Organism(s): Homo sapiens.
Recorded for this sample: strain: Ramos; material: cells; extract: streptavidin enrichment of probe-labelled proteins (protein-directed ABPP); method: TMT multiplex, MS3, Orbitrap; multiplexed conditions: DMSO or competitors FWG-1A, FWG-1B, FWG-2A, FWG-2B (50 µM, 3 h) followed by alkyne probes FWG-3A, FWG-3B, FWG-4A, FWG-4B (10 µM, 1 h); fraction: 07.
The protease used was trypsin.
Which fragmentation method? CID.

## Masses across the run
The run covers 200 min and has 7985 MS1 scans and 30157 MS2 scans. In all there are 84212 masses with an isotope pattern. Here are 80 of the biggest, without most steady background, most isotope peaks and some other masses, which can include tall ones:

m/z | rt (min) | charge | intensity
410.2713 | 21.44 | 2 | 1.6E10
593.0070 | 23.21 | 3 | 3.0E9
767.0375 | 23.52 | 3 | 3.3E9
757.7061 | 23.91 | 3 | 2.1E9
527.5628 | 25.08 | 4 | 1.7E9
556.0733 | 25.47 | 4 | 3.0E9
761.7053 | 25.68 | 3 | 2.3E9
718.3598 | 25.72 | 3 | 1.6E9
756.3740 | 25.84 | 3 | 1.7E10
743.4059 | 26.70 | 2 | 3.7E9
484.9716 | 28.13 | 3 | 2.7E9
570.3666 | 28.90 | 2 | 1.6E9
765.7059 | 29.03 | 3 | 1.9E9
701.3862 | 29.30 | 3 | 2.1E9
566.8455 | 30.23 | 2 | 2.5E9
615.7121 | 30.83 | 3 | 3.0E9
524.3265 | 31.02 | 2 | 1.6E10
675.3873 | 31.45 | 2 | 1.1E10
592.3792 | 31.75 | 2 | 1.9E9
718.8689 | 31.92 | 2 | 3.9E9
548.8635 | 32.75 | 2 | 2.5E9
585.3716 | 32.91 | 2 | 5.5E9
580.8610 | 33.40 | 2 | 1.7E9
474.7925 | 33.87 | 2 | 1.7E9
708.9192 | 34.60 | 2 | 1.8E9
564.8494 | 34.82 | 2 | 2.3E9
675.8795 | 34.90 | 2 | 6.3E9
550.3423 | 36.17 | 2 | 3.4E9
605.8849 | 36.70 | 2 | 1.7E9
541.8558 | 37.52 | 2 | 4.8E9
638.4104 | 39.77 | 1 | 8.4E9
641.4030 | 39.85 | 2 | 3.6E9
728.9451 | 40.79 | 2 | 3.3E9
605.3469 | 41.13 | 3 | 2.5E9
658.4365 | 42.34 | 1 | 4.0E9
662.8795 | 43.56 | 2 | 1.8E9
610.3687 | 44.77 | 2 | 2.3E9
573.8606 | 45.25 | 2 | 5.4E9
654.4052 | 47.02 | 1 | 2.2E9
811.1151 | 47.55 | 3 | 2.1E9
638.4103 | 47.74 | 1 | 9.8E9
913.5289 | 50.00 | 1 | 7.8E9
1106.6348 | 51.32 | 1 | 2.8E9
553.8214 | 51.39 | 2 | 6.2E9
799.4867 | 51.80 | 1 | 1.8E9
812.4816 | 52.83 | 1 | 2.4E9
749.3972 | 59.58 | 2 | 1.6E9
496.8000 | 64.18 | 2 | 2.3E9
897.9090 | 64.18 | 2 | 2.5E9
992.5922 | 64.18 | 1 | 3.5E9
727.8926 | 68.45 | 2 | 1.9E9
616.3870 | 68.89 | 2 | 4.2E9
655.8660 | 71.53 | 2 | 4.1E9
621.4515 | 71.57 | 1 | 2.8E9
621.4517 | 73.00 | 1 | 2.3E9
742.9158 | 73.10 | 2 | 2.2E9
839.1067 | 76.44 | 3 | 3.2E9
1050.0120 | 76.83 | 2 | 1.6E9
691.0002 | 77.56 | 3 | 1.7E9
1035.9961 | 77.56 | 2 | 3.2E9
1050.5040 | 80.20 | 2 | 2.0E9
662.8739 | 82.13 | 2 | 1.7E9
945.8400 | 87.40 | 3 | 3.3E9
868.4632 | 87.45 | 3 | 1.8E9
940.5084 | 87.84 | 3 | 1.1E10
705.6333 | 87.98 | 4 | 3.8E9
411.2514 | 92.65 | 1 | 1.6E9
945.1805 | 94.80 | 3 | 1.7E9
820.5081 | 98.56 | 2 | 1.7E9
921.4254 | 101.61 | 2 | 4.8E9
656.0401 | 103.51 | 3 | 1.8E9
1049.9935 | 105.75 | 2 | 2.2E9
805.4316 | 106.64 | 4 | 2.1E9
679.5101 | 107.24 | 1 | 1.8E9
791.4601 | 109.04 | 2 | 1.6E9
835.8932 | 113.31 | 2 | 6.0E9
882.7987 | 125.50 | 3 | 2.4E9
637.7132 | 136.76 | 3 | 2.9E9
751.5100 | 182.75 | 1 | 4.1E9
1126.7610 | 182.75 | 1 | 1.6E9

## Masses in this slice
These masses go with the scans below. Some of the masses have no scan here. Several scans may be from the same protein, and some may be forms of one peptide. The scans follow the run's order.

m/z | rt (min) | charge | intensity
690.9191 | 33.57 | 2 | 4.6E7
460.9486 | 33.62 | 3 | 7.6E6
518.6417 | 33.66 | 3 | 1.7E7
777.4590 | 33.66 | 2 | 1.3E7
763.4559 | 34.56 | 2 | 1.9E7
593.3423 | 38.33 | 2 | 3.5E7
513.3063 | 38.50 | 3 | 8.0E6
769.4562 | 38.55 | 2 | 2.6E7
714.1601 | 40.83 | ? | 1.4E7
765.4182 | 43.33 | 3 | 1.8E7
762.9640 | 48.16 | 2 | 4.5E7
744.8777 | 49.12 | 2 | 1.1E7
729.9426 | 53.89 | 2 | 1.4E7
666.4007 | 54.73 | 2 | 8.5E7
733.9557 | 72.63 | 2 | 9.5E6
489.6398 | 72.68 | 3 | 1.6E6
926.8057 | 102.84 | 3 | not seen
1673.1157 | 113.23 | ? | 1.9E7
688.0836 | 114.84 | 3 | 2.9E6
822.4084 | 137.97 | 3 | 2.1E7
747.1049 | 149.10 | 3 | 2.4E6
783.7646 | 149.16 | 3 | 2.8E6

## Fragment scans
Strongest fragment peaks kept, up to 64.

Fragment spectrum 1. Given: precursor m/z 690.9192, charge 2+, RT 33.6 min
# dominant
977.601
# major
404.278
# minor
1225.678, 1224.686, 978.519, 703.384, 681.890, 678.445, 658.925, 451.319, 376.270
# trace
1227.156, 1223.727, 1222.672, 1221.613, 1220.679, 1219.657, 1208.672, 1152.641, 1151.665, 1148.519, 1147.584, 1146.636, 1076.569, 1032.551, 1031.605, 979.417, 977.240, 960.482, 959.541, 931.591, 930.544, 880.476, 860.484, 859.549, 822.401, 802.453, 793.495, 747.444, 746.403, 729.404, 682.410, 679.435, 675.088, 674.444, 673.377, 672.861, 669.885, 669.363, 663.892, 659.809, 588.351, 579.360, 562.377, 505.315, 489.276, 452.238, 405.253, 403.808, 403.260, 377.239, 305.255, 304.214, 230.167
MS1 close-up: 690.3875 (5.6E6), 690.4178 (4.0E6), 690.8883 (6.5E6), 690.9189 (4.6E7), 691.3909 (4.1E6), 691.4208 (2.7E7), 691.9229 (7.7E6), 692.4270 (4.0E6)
Fragment assignments:
y(1)	451.319
y(2)	579.360
y(3)	678.445
y(4)	793.495
y(5)	880.476
y(6)++	489.276
b(1)	404.278
b(3)	588.351
b(4)	703.384
b(5)	802.453
b(6)	930.544
y(6)-H2O	959.541
y(6)-NH3	960.482
a(1)	376.270
p-H2O++	681.890
p-NH3++	682.410
Matches:
* (+304.21)-VPSDVQK(+304.21) (confidence 99%)
From: Multiple C2 and transmembrane domain-containing protein 2 (MCTP2, Q6DN12)

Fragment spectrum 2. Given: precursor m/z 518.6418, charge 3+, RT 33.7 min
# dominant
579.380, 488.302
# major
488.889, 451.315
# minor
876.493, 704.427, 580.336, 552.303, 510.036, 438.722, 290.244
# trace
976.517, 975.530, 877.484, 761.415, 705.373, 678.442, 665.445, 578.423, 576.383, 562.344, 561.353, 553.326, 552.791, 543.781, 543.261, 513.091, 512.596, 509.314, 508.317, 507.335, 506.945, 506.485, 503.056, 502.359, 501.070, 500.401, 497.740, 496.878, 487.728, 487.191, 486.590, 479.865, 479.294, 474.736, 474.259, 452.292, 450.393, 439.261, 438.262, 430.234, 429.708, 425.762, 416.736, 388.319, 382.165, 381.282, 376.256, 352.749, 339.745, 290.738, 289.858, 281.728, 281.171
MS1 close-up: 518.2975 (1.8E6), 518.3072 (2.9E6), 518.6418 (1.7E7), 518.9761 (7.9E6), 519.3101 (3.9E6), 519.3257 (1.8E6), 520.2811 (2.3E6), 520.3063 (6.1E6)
Fragment assignments:
y(1)	451.315
y(2)	579.380
y(3)	678.442
y(5)++	425.762
b(1)	376.256
b(3)	576.383
b(4)	704.427
b(6)	876.493
b(7)	975.530
y(2)-NH3	562.344
y(5)-H2O++	416.736
b(6) M+1	877.484
b(7) M+1	976.517
Matches:
* (+304.21)-ASLQGDVQK(+304.21) (confidence 99%)
From: Kinetochore protein NDC80 homolog (NDC80, O14777)

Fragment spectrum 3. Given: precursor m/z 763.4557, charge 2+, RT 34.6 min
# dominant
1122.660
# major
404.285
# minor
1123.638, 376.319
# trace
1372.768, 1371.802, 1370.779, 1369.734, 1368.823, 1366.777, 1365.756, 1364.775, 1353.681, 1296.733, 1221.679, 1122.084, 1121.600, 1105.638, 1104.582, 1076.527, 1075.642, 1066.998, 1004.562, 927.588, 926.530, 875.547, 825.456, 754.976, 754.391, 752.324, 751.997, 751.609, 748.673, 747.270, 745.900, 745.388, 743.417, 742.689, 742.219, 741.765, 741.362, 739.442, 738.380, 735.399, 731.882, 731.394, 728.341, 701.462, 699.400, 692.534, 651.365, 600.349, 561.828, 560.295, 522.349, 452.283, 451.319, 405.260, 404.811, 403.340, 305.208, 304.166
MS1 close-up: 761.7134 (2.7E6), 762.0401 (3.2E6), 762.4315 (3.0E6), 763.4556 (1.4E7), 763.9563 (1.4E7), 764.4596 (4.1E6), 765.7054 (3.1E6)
Fragment assignments:
y(1)	451.319
y(2)	522.349
y(5)	825.456
y(6)	926.530
y(8)	1122.660
y(8)++	561.828
b(1)	404.285
b(4)	701.462
b(6)	875.547
b(7)	1004.562
b(8)	1075.642
y(8)-H2O	1104.582
y(8)-NH3	1105.638
p-NH3++	754.976
Matches:
* (+304.21)-VPVTSSEAK(+304.21) (confidence 99%)
From: DNA polymerase eta (POLH, Q9Y253)

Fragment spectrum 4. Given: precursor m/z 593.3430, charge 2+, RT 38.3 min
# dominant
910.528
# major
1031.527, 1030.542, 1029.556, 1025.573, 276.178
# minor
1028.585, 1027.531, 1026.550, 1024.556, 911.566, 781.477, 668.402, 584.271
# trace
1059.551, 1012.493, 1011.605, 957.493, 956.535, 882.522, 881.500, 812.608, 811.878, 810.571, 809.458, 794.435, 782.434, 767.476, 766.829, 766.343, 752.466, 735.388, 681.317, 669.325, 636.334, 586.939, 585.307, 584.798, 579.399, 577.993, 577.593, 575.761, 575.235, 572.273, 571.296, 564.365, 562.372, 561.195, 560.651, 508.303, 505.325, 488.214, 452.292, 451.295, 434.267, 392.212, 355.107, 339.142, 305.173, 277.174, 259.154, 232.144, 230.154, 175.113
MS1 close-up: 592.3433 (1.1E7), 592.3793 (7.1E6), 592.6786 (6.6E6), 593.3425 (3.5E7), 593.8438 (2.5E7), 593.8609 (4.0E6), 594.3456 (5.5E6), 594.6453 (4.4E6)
Fragment assignments:
y(1)	175.113
y(6)	794.435
b(2)	505.325
b(3)	668.402
b(4)	781.477
b(5)	910.528
b(6)	1011.605
a(5)	882.522
Matches:
* (+304.21)-SLYLETR (confidence 99%)
From: Sentrin-specific protease 1 (SENP1, Q9P0U3)

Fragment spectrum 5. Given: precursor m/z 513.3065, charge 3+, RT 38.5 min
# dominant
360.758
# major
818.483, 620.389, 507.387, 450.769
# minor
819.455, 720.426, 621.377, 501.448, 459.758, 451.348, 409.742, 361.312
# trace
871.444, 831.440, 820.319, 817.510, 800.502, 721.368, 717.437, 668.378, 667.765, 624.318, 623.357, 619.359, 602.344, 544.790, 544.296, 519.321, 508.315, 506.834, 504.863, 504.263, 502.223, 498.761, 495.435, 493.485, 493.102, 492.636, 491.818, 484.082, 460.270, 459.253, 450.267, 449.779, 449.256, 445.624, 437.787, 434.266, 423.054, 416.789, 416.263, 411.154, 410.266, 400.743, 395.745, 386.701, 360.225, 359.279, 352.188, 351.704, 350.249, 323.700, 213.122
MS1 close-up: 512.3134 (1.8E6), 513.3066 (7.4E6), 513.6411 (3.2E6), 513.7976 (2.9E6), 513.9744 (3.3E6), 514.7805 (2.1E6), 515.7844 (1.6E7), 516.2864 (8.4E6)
Fragment assignments:
y(3)	623.357
y(6)++	459.758
b(3)	620.389
b(4)	717.437
b(5)	818.483
y(4)-H2O++	351.704
Matches:
* (+304.21)-TLTPTPDGK(+304.21) (confidence 98%)
From: Rho guanine nucleotide exchange factor 1 (ARHGEF1, Q92888)

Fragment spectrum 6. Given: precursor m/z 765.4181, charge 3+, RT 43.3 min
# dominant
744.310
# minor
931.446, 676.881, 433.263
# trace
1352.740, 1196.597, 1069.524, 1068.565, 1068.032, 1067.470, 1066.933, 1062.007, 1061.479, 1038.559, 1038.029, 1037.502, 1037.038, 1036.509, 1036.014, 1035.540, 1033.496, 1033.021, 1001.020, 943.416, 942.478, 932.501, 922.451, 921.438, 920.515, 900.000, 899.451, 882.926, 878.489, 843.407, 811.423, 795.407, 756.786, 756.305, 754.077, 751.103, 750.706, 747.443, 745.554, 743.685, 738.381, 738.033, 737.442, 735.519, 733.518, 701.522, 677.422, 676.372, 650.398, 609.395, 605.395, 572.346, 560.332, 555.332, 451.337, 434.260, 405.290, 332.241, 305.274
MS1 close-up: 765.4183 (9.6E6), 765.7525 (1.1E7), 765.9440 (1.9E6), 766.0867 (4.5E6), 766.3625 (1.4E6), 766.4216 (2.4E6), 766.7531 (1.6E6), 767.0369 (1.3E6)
Fragment assignments:
y(3)	609.395
y(6)	942.478
y(13)++	882.926
y(14)++	931.446
b(1)	433.263
b(9)	1352.740
b(9)++	676.881
b(12)++	843.407
b(14)++	922.451
y(6)-CH4SO	878.489
a(1)	405.290
b(1) M+1	434.260
Matches:
* (+304.21)-QPPPRPFLDM(+15.99)GEGTK(+304.21) (confidence 90%)
From: B-cell antigen receptor complex-associated protein alpha chain (CD79A, P11912)

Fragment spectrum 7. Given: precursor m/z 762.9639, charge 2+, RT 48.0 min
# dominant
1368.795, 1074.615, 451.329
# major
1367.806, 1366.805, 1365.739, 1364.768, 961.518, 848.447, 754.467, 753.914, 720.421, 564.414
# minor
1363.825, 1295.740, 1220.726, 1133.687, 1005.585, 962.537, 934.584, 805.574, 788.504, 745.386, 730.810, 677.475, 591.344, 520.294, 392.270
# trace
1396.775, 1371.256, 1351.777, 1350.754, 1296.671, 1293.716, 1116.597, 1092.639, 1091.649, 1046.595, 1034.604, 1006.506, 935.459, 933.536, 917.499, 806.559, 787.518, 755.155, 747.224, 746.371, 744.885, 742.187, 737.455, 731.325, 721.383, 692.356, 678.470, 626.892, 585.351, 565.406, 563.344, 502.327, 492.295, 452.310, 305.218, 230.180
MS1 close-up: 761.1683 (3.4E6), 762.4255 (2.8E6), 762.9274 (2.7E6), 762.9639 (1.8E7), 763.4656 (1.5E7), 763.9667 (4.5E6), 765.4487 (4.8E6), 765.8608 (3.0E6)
Fragment assignments:
y(1)	451.329
y(2)	564.414
y(3)	677.475
y(4)	805.574
y(5)	934.584
y(7)	1133.687
b(2)	520.294
b(3)	591.344
b(5)	848.447
b(6)	961.518
b(7)	1074.615
y(4)-NH3	788.504
a(2)	492.295
a(3)	563.344
a(6)	933.536
p-NH3++	754.467
tag ion	305.218
y(3) M+1	678.470
b(6) M+1	962.537
Matches:
* (+304.21)-SQAEQLLK(+304.21) (confidence 99%)
From: Tyrosine-protein kinase BTK (BTK, Q06187)

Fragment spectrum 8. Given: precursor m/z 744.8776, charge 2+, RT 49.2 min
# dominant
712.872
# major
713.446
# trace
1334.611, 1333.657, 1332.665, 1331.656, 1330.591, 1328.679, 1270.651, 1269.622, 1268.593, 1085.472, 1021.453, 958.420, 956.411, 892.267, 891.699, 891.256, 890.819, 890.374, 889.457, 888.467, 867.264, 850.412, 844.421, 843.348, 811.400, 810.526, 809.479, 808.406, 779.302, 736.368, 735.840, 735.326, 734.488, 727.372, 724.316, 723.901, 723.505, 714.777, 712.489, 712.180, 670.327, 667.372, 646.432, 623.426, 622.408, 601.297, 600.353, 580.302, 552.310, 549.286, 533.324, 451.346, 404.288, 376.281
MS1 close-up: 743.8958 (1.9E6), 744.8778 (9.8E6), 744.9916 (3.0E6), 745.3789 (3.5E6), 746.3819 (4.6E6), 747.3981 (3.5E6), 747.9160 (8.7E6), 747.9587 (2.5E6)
Fragment assignments:
y(6)	843.348
y(7)	956.411
y(8)	1085.472
b(1)	404.288
b(2)	533.324
b(3)	646.432
a(1)	376.281
p-CH4SO++	712.872
p-NH3++	736.368
Matches:
* (+304.21)-VELPTC(+57.02)M(+15.99)YR (confidence 90%)
From: Aminoacyl tRNA synthase complex-interacting multifunctional protein 2 (AIMP2, Q13155)

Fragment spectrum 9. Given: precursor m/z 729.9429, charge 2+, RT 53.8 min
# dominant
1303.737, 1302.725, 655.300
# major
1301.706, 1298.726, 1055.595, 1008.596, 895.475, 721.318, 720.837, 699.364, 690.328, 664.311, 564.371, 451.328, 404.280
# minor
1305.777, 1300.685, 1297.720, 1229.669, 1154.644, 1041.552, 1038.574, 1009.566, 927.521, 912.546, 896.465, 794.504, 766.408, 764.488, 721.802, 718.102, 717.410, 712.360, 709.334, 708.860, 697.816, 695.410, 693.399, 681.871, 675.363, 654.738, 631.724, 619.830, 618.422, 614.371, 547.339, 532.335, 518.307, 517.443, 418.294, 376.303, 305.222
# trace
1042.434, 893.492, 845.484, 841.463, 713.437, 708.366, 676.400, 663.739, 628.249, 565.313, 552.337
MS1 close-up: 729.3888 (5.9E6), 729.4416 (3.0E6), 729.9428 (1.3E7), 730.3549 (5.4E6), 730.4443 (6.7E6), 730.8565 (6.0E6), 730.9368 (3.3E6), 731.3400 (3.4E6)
Fragment assignments:
y(1)	451.328
y(4)	764.488
y(5)	927.521
y(6)	1055.595
b(1)	404.280
b(2)	532.335
b(3)	695.410
b(4)	766.408
b(5)	895.475
b(6)	1008.596
y(3)-NH3	676.400
y(6)-NH3	1038.574
b(5) M+1	896.465
Matches:
* (+304.21)-VQYAELK(+304.21) (confidence 99%)
From: Multiple C2 and transmembrane domain-containing protein 2 (MCTP2, Q6DN12)

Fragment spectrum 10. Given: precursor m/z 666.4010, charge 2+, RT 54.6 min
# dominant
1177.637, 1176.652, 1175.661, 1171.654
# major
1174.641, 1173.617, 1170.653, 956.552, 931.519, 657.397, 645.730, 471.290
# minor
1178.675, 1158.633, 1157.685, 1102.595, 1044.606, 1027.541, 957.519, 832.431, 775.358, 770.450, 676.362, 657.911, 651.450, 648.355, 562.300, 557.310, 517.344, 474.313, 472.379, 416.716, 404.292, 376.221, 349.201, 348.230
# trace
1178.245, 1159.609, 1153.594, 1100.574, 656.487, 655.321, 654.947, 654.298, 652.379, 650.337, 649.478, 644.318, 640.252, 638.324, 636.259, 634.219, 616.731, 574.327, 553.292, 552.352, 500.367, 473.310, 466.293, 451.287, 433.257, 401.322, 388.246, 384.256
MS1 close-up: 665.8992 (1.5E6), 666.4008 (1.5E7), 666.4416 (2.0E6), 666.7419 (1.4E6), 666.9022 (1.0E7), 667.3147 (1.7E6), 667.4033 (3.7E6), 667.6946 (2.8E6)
Fragment assignments:
y(7)	770.450
y(9)	956.552
b(7)	931.519
b(8)	1044.606
b(9)	1157.685
y(3)-NH3	384.256
p-H2O++	657.397
Matches:
* (+304.21)-AVSSANPLLR (confidence 85%)
From: Partitioning defective 6 homolog gamma (PARD6G, Q9BYG4)

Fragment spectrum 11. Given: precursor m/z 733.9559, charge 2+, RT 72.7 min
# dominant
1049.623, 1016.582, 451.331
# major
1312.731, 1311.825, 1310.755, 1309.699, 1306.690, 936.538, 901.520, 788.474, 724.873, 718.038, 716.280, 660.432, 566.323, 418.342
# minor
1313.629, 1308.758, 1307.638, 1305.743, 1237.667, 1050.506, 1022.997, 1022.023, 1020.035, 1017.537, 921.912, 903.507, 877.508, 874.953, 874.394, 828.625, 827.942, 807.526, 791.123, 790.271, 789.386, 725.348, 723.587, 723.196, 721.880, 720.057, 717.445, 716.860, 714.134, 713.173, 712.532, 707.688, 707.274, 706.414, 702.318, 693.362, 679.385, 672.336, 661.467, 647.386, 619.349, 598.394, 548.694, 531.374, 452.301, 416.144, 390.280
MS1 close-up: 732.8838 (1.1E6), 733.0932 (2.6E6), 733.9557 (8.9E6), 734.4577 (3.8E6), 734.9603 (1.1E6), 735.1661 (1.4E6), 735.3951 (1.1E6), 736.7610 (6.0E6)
Fragment assignments:
y(1)	451.331
y(4)	807.526
y(5)	936.538
y(6)	1049.623
b(2)	531.374
b(3)	660.432
b(4)	788.474
b(6)	1016.582
Matches:
* (+304.21)-ILEQIDK(+304.21) (confidence 99%)
From: Sperm-associated antigen 5 (SPAG5, Q96R06)

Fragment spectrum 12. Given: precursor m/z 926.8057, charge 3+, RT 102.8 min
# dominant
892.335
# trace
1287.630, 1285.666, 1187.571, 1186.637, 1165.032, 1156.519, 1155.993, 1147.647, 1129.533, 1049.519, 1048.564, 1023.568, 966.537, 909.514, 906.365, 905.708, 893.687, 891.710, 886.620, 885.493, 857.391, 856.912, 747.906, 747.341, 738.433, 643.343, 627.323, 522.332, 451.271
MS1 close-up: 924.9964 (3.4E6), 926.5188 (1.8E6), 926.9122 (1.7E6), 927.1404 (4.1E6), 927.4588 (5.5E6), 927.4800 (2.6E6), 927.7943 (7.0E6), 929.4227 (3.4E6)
Fragment assignments:
y(4)	738.433
y(5)	885.493
y(6)	1048.564
y(7)	1147.647
b(6)	966.537
b(7)	1023.568
b(8)	1186.637
b(9)	1285.666
Matches:
* (+304.21)-IVDNGYGYVSN(+0.98)GSVYFDTAK(+304.21) (confidence 85%)
From: Cysteine--tRNA ligase, cytoplasmic (CARS1, P49589)

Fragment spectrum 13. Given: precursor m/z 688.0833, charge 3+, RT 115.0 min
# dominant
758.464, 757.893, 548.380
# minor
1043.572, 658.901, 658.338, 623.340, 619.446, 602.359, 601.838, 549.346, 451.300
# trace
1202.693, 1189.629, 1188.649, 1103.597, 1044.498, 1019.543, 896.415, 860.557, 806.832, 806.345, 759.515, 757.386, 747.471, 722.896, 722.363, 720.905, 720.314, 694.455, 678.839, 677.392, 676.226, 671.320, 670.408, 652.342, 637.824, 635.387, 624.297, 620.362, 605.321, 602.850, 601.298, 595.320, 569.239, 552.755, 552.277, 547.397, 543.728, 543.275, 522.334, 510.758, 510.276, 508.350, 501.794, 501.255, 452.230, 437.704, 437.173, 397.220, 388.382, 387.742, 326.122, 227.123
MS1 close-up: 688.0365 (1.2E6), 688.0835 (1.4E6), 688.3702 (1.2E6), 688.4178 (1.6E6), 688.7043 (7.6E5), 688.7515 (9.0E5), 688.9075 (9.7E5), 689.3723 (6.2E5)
Fragment assignments:
y(2)	548.380
y(4)	747.471
y(5)	860.557
y(11)++	758.464
b(7)	1103.597
b(8)	1202.693
Matches:
* (+304.21)-IENVETLVLQAPK(+304.21) (confidence 90%)
From: Kinesin-like protein KIF20A (KIF20A, O95235)

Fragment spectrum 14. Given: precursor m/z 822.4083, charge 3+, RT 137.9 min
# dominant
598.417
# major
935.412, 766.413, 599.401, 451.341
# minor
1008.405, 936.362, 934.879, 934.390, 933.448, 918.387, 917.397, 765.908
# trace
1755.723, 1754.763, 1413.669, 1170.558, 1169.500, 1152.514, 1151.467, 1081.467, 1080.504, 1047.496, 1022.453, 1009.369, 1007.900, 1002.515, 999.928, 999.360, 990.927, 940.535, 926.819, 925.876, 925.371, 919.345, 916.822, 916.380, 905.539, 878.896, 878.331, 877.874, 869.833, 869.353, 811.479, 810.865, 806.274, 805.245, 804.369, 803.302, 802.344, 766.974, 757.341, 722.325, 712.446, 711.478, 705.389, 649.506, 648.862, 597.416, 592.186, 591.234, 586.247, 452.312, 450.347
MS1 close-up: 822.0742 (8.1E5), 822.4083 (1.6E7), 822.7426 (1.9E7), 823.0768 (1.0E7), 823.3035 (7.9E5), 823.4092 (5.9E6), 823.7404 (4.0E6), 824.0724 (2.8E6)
Fragment assignments:
y(3)	711.478
y(5)	940.535
y(8)++	648.862
y(10)++	765.908
b(9)	935.412
b(10)	1022.453
b(11)	1169.500
b(16)	1754.763
b(9)-H2O	917.397
b(9)-NH3	918.387
b(11)-H2O	1151.467
b(11)-NH3	1152.514
y(10)++ M+1	766.413
Matches:
* VDTDGNGYISFNELNDLFK(+304.21) (confidence 70%)
From: Plastin-2 (LCP1, P13796), if the peptide is right

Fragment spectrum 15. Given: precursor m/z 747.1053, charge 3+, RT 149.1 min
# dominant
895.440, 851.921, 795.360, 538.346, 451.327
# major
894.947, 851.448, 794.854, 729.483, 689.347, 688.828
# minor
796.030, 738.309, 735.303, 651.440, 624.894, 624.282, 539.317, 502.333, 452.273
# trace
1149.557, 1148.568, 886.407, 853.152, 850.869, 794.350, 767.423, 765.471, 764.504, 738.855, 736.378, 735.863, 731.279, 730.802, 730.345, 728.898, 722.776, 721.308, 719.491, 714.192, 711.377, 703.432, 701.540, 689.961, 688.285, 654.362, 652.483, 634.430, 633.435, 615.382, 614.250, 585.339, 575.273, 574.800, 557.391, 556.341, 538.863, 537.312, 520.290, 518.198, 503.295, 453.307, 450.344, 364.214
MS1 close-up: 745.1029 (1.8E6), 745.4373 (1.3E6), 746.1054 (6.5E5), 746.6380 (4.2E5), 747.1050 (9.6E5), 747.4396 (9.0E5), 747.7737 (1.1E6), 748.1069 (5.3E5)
Fragment assignments:
y(1)	451.327
y(2)	538.346
y(3)	651.440
y(4)	764.504
b(8)	1148.568
y(3)-H2O	633.435
y(3)-NH3	634.430
b(8) M+1	1149.557
Matches:
* (+304.21)-LSTANDEIVEVLLSK(+304.21) (confidence 70%)
From: Regulator of MON1-CCZ1 complex (RMC1, Q96DM3), if the peptide is right

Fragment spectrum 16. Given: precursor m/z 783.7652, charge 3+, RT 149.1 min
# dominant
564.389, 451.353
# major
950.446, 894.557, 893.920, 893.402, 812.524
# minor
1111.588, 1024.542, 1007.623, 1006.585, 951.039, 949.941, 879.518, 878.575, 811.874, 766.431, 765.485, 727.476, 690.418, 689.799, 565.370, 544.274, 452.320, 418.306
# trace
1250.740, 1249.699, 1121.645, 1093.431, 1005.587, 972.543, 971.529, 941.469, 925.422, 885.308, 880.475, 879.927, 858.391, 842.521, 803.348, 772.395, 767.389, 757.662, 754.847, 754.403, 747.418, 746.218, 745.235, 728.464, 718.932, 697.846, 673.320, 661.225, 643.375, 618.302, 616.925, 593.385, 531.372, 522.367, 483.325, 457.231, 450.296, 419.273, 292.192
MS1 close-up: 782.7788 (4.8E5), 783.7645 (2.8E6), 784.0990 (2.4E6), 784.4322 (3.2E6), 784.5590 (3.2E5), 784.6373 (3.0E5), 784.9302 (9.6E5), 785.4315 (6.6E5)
Fragment assignments:
y(2)	564.389
y(3)	727.476
y(4)	842.521
y(5)	971.529
b(1)	418.306
b(2)	531.372
b(4)	765.485
b(5)	878.575
b(7)	1121.645
b(8)	1249.699
y(5) M+1	972.543
Matches:
* (+304.21)-ILSFIQDQEEDYLK(+304.21) (confidence 99%)
From: Condensin-2 complex subunit G2 (NCAPG2, Q86XI2)

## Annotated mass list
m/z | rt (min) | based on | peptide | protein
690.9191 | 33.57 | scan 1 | (+304.21)-VPSDVQK(+304.21) | MCTP2
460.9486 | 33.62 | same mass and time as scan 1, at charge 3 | (+304.21)-VPSDVQK(+304.21) | MCTP2
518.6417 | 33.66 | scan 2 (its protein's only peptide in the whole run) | (+304.21)-ASLQGDVQK(+304.21) | NDC80 (rests on one peptide)
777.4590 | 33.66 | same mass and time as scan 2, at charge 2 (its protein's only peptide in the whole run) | (+304.21)-ASLQGDVQK(+304.21) | NDC80 (rests on one peptide)
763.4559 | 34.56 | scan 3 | (+304.21)-VPVTSSEAK(+304.21) | POLH
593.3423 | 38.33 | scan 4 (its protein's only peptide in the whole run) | (+304.21)-SLYLETR | SENP1 (rests on one peptide)
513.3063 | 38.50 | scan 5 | (+304.21)-TLTPTPDGK(+304.21) | ARHGEF1
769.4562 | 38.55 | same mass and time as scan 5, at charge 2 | (+304.21)-TLTPTPDGK(+304.21) | ARHGEF1
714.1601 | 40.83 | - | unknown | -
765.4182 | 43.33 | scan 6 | (+304.21)-QPPPRPFLDM(+15.99)GEGTK(+304.21) | CD79A
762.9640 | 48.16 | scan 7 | (+304.21)-SQAEQLLK(+304.21) | BTK
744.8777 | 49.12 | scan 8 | (+304.21)-VELPTC(+57.02)M(+15.99)YR | AIMP2
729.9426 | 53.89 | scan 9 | (+304.21)-VQYAELK(+304.21) | MCTP2
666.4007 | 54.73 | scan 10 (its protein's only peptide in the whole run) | (+304.21)-AVSSANPLLR | PARD6G (rests on one peptide)
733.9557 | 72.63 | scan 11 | (+304.21)-ILEQIDK(+304.21) | SPAG5
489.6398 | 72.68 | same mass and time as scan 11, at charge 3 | (+304.21)-ILEQIDK(+304.21) | SPAG5
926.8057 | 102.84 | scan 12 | (+304.21)-IVDNGYGYVSN(+0.98)GSVYFDTAK(+304.21) | CARS1
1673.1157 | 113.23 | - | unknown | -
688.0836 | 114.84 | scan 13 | (+304.21)-IENVETLVLQAPK(+304.21) | KIF20A
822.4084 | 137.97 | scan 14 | VDTDGNGYISFNELNDLFK(+304.21) (uncertain) | LCP1, if the peptide is right
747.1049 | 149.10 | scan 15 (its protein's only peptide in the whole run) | (+304.21)-LSTANDEIVEVLLSK(+304.21) (uncertain) | RMC1, if the peptide is right (rests on one peptide)
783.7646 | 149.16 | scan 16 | (+304.21)-ILSFIQDQEEDYLK(+304.21) | NCAPG2

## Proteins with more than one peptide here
- Scans 1 and 9: 2 peptides of Multiple C2 and transmembrane domain-containing protein 2 (MCTP2, Q6DN12). These scans cover residues 850-863 of its 878 residues.